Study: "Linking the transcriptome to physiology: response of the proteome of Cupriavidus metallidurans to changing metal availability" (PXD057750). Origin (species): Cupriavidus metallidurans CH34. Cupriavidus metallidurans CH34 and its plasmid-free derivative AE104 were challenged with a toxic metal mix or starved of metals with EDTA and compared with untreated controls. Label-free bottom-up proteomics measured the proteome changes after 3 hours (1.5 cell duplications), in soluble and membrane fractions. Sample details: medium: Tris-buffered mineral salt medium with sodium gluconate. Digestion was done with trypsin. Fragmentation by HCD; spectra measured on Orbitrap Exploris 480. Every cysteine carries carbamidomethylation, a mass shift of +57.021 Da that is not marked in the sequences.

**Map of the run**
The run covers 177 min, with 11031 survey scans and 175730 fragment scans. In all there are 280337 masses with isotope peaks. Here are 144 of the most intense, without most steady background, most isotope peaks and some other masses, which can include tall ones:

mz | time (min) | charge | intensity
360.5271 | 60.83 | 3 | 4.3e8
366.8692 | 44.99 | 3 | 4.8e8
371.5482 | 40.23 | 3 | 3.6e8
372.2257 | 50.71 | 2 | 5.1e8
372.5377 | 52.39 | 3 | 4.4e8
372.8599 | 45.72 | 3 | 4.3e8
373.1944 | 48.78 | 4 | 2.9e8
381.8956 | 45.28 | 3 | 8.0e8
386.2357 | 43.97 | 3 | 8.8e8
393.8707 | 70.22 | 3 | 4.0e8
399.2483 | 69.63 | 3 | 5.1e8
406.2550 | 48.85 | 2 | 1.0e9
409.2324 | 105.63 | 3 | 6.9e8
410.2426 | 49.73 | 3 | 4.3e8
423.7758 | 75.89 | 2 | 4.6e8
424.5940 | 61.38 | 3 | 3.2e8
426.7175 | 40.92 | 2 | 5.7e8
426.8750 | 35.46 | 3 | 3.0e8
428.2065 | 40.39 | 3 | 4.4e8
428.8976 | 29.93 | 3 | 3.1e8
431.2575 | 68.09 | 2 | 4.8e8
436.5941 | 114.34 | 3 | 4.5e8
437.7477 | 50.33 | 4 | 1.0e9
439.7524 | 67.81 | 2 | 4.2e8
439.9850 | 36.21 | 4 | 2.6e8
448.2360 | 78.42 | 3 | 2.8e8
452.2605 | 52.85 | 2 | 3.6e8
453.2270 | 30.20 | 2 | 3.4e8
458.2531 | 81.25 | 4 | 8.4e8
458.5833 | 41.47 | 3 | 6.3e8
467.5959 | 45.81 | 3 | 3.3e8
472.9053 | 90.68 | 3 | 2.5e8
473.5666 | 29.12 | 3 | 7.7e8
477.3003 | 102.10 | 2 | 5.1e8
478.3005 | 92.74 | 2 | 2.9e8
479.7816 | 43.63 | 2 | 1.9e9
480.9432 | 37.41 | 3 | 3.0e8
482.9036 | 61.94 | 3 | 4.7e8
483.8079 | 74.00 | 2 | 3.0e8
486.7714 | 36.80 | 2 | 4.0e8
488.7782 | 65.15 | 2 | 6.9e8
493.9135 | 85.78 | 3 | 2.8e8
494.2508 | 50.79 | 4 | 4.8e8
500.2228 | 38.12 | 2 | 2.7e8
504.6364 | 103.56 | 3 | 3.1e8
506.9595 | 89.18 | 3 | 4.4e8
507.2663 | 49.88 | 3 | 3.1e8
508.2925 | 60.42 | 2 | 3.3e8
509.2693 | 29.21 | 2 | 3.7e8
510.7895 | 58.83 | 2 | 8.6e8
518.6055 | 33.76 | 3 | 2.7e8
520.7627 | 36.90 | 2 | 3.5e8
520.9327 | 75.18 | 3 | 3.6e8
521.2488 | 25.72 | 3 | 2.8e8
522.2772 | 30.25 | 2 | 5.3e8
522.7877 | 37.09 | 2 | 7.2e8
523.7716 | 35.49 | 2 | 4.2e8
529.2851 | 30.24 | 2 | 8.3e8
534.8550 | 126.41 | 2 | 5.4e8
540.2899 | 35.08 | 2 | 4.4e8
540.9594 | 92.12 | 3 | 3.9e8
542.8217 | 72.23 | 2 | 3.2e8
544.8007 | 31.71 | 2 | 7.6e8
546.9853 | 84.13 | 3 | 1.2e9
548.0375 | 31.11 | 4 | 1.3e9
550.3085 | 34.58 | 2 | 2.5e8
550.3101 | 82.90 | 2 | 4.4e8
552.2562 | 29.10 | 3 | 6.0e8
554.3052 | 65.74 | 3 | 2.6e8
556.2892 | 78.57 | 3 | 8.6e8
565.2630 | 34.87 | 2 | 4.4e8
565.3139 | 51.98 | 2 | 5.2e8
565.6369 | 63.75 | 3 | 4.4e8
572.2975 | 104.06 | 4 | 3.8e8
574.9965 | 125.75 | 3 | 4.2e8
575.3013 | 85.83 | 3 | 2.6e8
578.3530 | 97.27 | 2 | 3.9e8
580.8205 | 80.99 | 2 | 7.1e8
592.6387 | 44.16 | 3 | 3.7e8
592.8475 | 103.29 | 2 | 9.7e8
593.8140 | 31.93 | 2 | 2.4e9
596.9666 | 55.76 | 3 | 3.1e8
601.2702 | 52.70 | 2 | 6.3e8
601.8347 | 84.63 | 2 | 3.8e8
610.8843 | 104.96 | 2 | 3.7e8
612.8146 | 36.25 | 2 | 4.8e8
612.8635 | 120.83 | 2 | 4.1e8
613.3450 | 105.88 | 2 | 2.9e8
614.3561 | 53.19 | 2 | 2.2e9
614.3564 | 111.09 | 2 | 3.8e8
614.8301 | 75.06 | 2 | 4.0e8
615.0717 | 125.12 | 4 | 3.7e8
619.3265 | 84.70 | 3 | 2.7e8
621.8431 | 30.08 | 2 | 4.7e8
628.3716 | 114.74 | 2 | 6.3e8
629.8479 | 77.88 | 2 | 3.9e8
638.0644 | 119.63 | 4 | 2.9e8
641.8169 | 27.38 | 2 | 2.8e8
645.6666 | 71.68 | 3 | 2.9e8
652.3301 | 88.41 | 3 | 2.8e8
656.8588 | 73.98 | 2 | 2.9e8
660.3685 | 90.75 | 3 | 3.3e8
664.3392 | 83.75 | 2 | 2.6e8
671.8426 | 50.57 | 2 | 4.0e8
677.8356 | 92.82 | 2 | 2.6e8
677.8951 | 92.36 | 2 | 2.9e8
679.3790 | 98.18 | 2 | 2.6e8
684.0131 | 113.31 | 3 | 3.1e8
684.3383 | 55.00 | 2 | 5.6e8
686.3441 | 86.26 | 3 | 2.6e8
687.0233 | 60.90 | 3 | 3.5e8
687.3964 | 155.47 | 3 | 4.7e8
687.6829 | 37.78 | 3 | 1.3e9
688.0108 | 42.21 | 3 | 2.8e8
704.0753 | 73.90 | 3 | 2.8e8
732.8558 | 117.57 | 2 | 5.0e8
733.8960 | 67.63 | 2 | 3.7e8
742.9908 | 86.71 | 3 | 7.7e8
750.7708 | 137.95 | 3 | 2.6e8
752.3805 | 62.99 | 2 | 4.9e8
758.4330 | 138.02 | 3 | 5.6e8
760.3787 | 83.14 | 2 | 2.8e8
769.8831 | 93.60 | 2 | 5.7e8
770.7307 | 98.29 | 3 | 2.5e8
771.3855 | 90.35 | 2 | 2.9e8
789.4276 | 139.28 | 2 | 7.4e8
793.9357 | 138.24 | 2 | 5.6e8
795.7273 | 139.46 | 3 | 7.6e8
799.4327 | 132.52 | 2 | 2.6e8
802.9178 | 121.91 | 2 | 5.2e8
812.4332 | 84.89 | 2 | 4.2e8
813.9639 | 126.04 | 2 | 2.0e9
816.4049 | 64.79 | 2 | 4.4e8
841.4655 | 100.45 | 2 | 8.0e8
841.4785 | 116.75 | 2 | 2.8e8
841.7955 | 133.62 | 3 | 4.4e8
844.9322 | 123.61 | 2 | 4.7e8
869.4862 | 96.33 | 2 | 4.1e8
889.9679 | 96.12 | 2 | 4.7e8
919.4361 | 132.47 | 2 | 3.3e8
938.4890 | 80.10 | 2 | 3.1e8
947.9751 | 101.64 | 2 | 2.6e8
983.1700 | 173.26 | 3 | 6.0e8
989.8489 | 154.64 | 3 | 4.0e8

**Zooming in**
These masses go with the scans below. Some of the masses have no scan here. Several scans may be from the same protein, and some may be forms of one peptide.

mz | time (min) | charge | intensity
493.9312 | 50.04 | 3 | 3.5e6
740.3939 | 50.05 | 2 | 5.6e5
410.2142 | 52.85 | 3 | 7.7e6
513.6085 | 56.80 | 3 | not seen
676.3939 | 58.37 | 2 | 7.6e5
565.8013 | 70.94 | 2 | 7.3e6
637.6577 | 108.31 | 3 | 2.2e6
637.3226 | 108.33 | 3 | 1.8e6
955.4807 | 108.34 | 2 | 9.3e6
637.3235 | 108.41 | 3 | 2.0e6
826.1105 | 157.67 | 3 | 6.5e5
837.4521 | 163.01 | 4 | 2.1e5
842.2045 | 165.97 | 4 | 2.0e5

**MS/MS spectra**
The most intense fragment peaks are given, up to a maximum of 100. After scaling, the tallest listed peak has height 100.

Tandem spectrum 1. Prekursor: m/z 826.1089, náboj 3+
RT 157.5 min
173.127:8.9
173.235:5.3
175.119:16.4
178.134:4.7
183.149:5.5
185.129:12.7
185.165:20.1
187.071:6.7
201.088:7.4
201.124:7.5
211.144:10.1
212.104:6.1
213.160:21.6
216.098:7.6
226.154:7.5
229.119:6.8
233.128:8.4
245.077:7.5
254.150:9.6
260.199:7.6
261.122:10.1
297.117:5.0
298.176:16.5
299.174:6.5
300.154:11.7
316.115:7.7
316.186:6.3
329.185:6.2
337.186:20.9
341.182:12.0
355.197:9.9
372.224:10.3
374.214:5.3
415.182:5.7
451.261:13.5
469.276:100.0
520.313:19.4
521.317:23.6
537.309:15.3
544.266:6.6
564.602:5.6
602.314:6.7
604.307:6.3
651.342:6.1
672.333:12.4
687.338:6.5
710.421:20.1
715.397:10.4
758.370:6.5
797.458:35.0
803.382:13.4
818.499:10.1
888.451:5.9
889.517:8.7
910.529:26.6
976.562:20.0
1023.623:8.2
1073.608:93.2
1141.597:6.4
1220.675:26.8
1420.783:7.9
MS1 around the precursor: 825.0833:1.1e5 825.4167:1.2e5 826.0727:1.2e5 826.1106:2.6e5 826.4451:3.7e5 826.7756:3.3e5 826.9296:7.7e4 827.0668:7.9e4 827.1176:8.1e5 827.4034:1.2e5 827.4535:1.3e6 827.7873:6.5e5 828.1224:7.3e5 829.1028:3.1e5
Interpreted peaks: 175.119 y1 | 185.165 a2 | 213.160 b2 | 254.150 int(PGV) | 300.154 int(VEA) | 355.197 int(PGVT) | 537.309 y10^2+ | 672.333 b7 | 803.382 b8 | 818.499 y7 | 889.517 y8 | 976.562 y9 | 1073.608 y10 | 1220.675 y11 | 1420.783 y13
Ranked matches:
  LVEAMAGMPGVTVFPSAANFVLVR, 90%

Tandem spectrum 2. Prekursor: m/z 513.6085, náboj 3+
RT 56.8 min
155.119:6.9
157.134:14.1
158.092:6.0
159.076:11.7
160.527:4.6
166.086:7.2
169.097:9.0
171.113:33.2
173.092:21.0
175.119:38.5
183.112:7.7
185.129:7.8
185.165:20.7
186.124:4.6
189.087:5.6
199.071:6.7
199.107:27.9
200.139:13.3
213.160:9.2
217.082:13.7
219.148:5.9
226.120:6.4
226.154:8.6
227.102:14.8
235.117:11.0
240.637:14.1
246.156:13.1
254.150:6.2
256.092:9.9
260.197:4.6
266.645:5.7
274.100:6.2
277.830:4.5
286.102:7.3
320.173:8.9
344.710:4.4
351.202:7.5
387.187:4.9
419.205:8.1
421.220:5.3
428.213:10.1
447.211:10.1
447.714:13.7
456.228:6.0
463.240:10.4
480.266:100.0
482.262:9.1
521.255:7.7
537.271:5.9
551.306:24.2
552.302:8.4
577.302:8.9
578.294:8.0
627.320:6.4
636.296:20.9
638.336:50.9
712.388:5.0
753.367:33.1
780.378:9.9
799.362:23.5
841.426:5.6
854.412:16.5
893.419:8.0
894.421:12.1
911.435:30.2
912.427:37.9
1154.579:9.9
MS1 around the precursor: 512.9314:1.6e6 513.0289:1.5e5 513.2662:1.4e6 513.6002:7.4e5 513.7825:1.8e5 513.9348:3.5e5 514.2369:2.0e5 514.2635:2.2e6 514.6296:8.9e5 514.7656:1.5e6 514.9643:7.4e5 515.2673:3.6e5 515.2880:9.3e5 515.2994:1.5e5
Interpreted peaks: nothing assigned
Ranked matches: not identified

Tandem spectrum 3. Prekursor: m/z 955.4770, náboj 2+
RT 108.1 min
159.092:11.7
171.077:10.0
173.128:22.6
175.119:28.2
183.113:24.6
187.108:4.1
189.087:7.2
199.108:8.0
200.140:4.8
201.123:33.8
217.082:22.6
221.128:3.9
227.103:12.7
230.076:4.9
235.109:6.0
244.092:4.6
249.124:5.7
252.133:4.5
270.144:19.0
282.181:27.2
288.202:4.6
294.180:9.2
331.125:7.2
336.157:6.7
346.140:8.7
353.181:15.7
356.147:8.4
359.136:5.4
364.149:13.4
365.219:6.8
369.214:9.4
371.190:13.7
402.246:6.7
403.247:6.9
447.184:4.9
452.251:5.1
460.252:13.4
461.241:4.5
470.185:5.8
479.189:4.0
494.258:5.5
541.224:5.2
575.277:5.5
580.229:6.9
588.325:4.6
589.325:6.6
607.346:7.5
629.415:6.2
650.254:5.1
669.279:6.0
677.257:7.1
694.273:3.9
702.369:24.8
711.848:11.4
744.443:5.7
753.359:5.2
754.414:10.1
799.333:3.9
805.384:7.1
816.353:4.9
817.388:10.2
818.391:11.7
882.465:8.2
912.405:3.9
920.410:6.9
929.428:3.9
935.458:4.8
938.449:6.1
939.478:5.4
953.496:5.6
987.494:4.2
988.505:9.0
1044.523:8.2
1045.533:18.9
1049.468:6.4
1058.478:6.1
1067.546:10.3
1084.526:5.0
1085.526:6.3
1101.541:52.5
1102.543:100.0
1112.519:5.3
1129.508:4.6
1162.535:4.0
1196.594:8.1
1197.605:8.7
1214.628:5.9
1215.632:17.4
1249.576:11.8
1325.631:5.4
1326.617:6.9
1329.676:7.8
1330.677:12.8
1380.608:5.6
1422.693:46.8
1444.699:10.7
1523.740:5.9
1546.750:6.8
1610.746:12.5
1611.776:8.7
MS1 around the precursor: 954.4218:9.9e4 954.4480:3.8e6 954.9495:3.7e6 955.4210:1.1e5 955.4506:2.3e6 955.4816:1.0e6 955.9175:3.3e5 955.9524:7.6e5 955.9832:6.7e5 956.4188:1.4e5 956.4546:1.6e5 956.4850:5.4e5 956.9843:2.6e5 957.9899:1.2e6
Interpreted peaks: 173.128 a2 | 183.113 b2-18 | 201.123 b2 | 282.181 b3-18 | 294.180 y2 | 356.147 int(PEE) | 365.219 y3 | 369.214 b4-18 | 460.252 int(AQFL) | 461.241 int(FLEA) | 470.185 int(PEEN) | 494.258 y4 | 541.224 int(PEENA) | 589.325 y5-18 | 607.346 y5 | 669.279 int(PEENAQ) | 711.848 y12^2+ | 753.359 y13-18^2+ | 754.414 y6 | 882.465 y7 | 953.496 y8 | 1067.546 y9 | 1196.594 y10 | 1197.605 y10 13C | 1325.631 y11 | 1422.693 y12 | 1523.740 y13 | 1610.746 y14
Ranked matches:
  VTVSTPEENAQFLEAFK, 99%
Probably mixed in: TDFTDNIGGGIDNWNLR (2+, m/z 954.45): 175.119 y1 | 217.082 b2 | 288.202 y2 | 364.149 b3 | 402.246 y3 | 588.325 y4 | 702.369 y5 | 987.494 y8 | 1044.523 y9 | 1101.541 y10 | 1214.628 y11

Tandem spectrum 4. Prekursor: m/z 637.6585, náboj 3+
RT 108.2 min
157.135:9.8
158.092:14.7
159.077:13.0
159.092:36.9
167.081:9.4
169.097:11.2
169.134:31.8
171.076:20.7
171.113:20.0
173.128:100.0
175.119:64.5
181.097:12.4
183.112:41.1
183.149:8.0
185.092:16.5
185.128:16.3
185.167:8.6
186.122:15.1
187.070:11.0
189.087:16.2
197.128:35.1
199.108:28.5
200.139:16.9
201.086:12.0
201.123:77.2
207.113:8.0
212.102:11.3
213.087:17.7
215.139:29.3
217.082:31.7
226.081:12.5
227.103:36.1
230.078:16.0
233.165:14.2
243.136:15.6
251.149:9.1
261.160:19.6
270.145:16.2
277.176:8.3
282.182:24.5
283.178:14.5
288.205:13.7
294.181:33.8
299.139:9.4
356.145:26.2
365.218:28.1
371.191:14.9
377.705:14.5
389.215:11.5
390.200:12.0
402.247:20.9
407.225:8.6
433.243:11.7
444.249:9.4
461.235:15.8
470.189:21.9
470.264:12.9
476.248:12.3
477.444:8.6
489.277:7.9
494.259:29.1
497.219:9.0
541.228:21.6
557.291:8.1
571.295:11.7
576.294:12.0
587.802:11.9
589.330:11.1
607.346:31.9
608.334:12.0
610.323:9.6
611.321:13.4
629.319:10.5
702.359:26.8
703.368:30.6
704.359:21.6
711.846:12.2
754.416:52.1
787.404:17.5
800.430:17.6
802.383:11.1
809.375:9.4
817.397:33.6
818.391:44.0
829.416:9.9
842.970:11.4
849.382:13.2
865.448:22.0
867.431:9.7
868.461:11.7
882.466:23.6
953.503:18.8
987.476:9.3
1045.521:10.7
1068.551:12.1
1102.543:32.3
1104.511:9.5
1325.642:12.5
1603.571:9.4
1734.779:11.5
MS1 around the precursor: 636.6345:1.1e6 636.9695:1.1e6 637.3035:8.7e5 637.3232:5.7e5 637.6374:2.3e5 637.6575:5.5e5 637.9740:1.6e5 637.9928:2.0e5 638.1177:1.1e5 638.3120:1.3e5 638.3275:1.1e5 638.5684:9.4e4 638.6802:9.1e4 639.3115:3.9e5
Interpreted peaks: 173.128 a2 | 183.112 y3^2+ | 201.123 b2 | 282.182 b3-18 | 294.181 y2 | 356.145 int(PEE) | 365.218 y3 | 377.705 y6^2+ | 389.215 int(QFL) | 390.200 int(FLE) | 461.235 int(FLEA) | 470.189 int(PEEN) | 470.264 b5-18 | 476.248 y4-18 | 494.259 y4 | 541.228 int(PEENA) | 589.330 y5-18 | 607.346 y5 | 711.846 y12^2+ | 754.416 y6 | 865.448 y7-17 | 882.466 y7 | 953.503 y8 | 1325.642 y11
Ranked matches:
  VTVSTPEENAQFLEAFK via the M+1 peak, 99%

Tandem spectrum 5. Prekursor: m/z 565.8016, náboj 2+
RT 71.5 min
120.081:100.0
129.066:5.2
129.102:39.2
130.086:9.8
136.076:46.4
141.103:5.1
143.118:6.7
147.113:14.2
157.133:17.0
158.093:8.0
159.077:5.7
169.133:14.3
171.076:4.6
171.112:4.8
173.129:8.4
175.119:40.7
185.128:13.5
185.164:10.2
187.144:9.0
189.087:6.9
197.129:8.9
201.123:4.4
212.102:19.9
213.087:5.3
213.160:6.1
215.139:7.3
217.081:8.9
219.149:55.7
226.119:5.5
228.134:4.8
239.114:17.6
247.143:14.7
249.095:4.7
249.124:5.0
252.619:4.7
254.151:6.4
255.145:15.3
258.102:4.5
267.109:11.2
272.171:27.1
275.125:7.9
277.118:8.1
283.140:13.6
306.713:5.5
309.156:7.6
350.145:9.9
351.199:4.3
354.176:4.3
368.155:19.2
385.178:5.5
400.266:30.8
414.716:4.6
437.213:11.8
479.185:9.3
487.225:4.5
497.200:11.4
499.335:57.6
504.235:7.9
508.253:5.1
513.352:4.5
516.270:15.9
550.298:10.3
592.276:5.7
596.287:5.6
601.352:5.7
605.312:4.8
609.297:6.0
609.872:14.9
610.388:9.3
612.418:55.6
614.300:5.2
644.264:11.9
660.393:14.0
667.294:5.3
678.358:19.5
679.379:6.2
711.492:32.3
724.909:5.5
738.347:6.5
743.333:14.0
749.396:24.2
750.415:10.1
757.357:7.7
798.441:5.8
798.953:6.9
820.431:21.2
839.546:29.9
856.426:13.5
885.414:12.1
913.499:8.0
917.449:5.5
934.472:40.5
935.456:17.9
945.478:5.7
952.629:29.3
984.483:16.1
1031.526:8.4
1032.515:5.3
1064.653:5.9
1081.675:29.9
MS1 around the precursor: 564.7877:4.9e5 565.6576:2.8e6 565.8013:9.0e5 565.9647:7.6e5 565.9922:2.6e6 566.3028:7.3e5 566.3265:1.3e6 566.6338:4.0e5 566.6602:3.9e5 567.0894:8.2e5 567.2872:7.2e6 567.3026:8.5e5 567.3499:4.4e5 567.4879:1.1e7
Interpreted peaks: 120.081 imm F | 158.093 y1-17 | 169.133 a2 | 175.119 y1 | 197.129 b2 | 283.140 int(PNA) | 354.176 int(PNAA) | 437.213 y3 | 516.270 y9^2+ | 550.298 y4 | 678.358 y5 | 749.396 y6 | 820.431 y7 | 917.449 y8-17 | 934.472 y8 | 1031.526 y9
Ranked matches:
  VPNAAQIFDR, 99%

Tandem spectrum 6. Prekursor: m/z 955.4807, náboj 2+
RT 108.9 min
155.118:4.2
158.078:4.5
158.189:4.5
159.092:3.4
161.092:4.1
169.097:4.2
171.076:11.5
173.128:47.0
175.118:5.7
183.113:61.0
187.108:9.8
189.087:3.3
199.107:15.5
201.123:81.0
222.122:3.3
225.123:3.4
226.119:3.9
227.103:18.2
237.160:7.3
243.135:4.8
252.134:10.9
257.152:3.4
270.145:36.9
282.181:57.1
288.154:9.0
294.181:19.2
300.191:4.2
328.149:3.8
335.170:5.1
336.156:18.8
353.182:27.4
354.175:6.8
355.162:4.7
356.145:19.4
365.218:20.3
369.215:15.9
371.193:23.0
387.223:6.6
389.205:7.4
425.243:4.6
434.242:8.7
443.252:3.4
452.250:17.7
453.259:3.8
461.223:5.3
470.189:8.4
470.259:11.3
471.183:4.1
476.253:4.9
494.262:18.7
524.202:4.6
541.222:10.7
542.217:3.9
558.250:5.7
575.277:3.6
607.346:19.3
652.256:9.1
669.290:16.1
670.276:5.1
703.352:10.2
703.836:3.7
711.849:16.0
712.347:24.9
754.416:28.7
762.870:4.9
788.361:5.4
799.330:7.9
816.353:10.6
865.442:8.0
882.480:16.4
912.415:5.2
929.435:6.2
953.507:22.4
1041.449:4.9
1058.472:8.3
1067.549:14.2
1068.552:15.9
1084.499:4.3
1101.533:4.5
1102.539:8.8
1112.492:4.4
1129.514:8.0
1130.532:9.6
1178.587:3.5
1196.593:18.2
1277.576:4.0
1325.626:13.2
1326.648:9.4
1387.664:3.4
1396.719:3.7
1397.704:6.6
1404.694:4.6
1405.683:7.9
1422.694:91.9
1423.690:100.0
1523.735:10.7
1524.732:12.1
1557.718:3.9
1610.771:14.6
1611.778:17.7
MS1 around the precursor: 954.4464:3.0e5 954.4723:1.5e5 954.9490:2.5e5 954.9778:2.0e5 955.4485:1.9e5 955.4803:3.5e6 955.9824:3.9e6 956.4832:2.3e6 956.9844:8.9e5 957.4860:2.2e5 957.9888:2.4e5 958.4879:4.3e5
The same precursor as scan 3. Shared peaks include scan 3's y8, y9, y10, y11, y12, y12^2+, y13 and y14.
Interpreted peaks: 161.092 int(ST-28) | 169.097 int(VS-18) | 171.076 int(ST-18) | 173.128 a2 | 183.113 b2-18 | 187.108 int(VS) | 189.087 int(ST) | 199.107 int(TP) | 201.123 b2 | 225.123 int(LE-18) | 227.103 int(PE) | 243.135 int(LE) | 270.145 int(TVS-18) | 282.181 b3-18 | 288.154 int(TVS) | 294.181 y2 | 300.191 b3 | 328.149 int(TPE) | 356.145 int(PEE) | 365.218 y3 | 369.215 b4-18 | 387.223 b4 | 389.205 int(TVST) | 470.189 int(PEEN) | 470.259 b5-18 | 476.253 y4-18 | 494.262 y4 | 541.222 int(PEENA) | 607.346 y5 | 711.849 y12^2+ | 712.347 y12^2+ 13C | 754.416 y6 | 865.442 y7-17 | 882.480 y7 | 953.507 y8 | 1067.549 y9 | 1068.552 y9 13C | 1178.587 y10-18 | 1196.593 y10 | 1325.626 y11 | 1422.694 y12 | 1423.690 y12 13C | 1523.735 y13 | 1524.732 y13 13C | 1610.771 y14 | 1611.778 y14 13C
Ranked matches:
  VTVSTPEENAQFLEAFK, 99%

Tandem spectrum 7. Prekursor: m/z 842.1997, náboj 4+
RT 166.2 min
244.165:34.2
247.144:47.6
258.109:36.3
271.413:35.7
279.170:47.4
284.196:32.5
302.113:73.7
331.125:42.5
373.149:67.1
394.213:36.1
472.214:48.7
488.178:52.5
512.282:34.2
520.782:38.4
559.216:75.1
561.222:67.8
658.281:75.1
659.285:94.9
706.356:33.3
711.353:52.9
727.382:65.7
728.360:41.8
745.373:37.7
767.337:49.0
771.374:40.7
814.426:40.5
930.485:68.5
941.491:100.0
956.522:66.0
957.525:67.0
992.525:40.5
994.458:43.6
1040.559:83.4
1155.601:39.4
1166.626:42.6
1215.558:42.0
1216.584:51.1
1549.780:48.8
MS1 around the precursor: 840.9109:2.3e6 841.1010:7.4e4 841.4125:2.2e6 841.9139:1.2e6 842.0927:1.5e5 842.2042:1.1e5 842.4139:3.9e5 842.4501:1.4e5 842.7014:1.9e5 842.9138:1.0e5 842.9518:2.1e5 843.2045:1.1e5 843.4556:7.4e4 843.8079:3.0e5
Interpreted peaks: 520.782 b9^2+ | 727.382 b6 | 930.485 y9 | 941.491 b8 | 956.522 y18^2+ | 1040.559 b9 | 1166.626 y11
Ranked matches:
  VRPPYNVN[Deamidated]VLTEATALFALEHVAVLDDQAAK, 30%
  VRPPYN[Deamidated]VNVLTEATALFALEHVAVLDDQAAK, 10%
These differ only in where the modification sits.

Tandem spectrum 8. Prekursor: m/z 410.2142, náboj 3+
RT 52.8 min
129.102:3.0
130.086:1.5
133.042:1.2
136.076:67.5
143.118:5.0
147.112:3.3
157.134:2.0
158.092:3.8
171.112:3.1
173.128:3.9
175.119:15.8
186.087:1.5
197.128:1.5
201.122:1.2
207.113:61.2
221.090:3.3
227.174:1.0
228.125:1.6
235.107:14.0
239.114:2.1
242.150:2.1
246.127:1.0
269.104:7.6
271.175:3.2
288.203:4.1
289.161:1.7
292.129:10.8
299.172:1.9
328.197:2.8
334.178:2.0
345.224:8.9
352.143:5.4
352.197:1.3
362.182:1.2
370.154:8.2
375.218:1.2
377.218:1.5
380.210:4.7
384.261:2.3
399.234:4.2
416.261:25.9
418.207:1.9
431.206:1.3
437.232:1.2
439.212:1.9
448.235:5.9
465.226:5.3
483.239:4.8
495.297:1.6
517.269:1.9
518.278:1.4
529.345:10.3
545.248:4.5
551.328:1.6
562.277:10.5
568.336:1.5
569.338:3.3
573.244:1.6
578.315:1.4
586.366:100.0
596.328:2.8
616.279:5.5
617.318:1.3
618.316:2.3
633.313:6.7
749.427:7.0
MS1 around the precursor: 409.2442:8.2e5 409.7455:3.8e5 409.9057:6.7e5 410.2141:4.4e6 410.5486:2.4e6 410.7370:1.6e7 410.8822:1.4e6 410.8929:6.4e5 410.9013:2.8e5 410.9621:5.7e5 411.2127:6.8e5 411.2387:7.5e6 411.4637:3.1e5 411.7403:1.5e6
Interpreted peaks: 133.042 imm C(cam) | 158.092 y1-17 | 175.119 y1 | 269.104 b2 | 271.175 y2-17 | 288.203 y2 | 299.172 int(LAN) | 352.143 b3-18 | 352.197 int(HTL) | 370.154 b3 | 431.206 y3-17 | 448.235 y3 | 465.226 b4-18 | 483.239 b4 | 545.248 y4-17 | 562.277 y4 | 578.315 b5-18 | 596.328 b5 | 633.313 y5
Ranked matches:
  MHTLLANCLR, 99%
Probably mixed in: AYGLAGLR (2+, m/z 410.74): 235.107 b2 | 292.129 b3 | 345.224 y3 | 416.261 y4 | 529.345 y5 | 586.366 y6 | 749.427 y7

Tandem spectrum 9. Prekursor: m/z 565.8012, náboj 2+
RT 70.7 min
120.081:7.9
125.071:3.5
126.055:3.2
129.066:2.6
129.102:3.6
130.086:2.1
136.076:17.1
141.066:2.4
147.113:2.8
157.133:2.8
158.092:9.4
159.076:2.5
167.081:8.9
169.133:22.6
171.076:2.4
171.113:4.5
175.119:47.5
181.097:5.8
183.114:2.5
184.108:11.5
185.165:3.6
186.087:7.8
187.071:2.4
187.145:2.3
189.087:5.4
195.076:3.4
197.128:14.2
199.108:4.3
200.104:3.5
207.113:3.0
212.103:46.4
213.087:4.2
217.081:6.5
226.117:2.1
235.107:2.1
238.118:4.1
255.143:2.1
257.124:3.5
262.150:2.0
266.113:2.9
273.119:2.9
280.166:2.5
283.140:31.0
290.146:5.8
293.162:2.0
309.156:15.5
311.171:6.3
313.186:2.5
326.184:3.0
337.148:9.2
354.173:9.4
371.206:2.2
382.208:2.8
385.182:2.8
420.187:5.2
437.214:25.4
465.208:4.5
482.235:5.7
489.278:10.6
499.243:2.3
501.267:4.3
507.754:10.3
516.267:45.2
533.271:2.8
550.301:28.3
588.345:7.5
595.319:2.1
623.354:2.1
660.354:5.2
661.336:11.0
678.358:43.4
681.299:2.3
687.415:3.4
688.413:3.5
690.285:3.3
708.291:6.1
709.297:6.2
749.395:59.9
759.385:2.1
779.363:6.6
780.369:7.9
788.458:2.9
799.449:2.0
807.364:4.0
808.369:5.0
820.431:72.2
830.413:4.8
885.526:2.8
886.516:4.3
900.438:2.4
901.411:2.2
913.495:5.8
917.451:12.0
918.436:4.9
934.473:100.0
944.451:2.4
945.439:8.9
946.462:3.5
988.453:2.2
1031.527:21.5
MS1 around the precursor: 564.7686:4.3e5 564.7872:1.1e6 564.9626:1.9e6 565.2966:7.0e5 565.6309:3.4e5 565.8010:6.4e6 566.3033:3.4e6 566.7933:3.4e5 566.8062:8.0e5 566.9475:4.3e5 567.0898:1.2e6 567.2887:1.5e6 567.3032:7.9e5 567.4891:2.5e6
Same precursor as scan 5. The peaks in common include scan 5's y3, y4, y5, y6, y7, y8, y9 and y9^2+.
Interpreted peaks: 120.081 imm F | 158.092 y1-17 | 169.133 a2 | 175.119 y1 | 184.108 int(PN-28) | 186.087 int(NA) | 197.128 b2 | 200.104 int(AQ) | 212.103 int(PN) | 257.124 int(NAA) | 273.119 y2-17 | 283.140 int(PNA) | 290.146 y2 | 293.162 b3-18 | 311.171 b3 | 313.186 int(AQI) | 382.208 b4 | 385.182 int(NAAQ) | 420.187 y3-17 | 437.214 y3 | 482.235 int(PNAAQ) | 507.754 y9-17^2+ | 516.267 y9^2+ | 533.271 y4-17 | 550.301 y4 | 595.319 int(PNAAQI) | 661.336 y5-17 | 678.358 y5 | 749.395 y6 | 820.431 y7 | 917.451 y8-17 | 934.473 y8 | 1031.527 y9
Ranked matches:
  VPNAAQIFDR, 99%

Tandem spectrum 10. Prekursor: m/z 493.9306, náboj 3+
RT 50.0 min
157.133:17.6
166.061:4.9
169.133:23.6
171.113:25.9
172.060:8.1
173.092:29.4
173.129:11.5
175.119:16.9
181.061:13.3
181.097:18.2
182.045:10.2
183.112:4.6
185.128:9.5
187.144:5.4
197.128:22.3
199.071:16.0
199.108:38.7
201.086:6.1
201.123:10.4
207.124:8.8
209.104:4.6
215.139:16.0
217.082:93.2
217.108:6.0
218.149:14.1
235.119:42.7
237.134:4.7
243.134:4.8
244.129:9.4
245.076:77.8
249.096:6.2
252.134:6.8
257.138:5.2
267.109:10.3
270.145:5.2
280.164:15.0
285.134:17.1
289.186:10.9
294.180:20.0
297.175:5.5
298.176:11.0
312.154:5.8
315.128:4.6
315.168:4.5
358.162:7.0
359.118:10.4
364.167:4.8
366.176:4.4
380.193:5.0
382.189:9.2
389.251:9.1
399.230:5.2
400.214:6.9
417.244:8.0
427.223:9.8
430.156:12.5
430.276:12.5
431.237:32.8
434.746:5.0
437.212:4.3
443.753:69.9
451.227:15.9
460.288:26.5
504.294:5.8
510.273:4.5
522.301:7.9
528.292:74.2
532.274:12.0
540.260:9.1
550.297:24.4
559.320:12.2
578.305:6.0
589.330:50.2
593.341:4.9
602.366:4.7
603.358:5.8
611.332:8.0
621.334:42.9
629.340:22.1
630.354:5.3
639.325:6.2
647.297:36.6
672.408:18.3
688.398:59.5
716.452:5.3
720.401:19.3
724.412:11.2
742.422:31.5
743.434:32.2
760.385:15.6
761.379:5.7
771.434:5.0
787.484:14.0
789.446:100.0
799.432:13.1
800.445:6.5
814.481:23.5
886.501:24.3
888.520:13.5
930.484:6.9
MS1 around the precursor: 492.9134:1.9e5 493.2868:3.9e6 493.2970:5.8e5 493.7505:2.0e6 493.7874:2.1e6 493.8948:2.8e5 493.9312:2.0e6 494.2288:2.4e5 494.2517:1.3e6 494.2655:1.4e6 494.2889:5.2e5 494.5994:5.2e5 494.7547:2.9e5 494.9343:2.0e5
Interpreted peaks: 157.133 a2 | 185.128 b2 | 201.123 y2-17 | 218.149 y2 | 289.186 y3 | 400.214 y4-17 | 417.244 y4 | 451.227 b4 | 522.301 a5 | 532.274 y5 | 550.297 b5 | 593.341 a6 | 621.334 b6 | 639.325 y12-18^2+ | 647.297 y6 | 720.401 b7 | 760.385 y7 | 930.484 y9
Ranked matches:
  ALEHVAVLDDQAAK, 99%

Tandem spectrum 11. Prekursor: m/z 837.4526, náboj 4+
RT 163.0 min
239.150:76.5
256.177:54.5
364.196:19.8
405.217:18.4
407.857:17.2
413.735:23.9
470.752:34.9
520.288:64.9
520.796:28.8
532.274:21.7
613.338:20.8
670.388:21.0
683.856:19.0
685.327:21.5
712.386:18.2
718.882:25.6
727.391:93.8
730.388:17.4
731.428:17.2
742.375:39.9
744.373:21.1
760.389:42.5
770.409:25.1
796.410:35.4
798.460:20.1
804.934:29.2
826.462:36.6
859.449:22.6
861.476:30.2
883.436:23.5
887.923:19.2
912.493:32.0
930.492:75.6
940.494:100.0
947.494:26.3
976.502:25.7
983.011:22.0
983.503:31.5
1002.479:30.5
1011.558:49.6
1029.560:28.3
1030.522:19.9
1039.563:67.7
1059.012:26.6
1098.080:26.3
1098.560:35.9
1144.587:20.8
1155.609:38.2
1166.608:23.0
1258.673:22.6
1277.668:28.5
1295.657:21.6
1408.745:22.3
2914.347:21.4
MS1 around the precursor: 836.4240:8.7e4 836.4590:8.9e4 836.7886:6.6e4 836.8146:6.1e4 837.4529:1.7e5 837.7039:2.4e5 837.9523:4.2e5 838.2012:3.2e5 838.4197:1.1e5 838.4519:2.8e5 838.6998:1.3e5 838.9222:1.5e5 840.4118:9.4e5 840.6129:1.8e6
Interpreted peaks: nothing assigned
Ranked matches: unknown

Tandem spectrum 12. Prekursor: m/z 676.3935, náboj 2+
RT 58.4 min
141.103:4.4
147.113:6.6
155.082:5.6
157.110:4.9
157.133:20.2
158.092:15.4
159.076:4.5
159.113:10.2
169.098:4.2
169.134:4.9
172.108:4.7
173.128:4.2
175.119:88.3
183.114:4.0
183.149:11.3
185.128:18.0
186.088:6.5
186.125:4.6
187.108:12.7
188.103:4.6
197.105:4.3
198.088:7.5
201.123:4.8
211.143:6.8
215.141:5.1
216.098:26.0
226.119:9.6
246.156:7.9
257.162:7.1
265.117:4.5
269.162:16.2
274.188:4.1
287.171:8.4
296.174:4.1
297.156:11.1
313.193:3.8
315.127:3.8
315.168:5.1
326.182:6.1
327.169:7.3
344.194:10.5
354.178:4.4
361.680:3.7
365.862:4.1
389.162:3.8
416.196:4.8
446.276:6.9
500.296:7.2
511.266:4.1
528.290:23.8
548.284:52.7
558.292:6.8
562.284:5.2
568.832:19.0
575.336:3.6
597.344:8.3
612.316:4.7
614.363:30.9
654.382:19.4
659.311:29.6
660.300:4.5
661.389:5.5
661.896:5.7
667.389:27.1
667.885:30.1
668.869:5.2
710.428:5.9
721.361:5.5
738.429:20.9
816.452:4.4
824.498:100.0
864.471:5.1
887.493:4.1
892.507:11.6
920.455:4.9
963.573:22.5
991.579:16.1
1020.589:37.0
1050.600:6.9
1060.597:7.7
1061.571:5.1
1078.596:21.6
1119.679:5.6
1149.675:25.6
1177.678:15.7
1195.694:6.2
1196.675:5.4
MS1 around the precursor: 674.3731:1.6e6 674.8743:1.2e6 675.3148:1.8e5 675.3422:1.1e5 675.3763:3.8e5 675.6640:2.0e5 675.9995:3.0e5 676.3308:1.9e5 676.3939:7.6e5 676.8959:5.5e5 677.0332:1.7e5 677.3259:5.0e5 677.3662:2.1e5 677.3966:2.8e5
Interpreted peaks: nothing assigned
Ranked matches: no peptide assigned

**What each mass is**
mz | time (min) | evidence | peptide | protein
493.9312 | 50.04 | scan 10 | ALEHVAVLDDQAAK | hisC
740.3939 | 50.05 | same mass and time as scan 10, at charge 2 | ALEHVAVLDDQAAK | hisC
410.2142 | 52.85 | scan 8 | MHTLLANCLR | hisC
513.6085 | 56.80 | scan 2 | unassigned | -
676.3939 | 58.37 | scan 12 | unassigned | -
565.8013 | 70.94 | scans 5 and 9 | VPNAAQIFDR | hisC
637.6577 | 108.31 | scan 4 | VTVSTPEENAQFLEAFK via the M+1 peak | hisC
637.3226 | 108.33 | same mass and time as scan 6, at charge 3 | VTVSTPEENAQFLEAFK | hisC
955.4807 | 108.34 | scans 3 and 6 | VTVSTPEENAQFLEAFK | hisC
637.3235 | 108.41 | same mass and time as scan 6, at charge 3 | VTVSTPEENAQFLEAFK | hisC
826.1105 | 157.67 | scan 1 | LVEAMAGMPGVTVFPSAANFVLVR | hisC
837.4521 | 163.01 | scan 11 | unassigned | -
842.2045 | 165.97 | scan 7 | VRPPYNVN[Deamidated]VLTEATALFALEHVAVLDDQAAK (only a guess) | hisC, if the peptide is right

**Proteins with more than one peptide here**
- Scans 1, 3, 4, 5, 6, 8, 9 and 10: 5 peptides of Histidinol-phosphate aminotransferase (hisC, Q1LIA7). These scans cover residues 267-280, 288-321 and 335-361 of its 366 residues. Scan 7 may belong here too.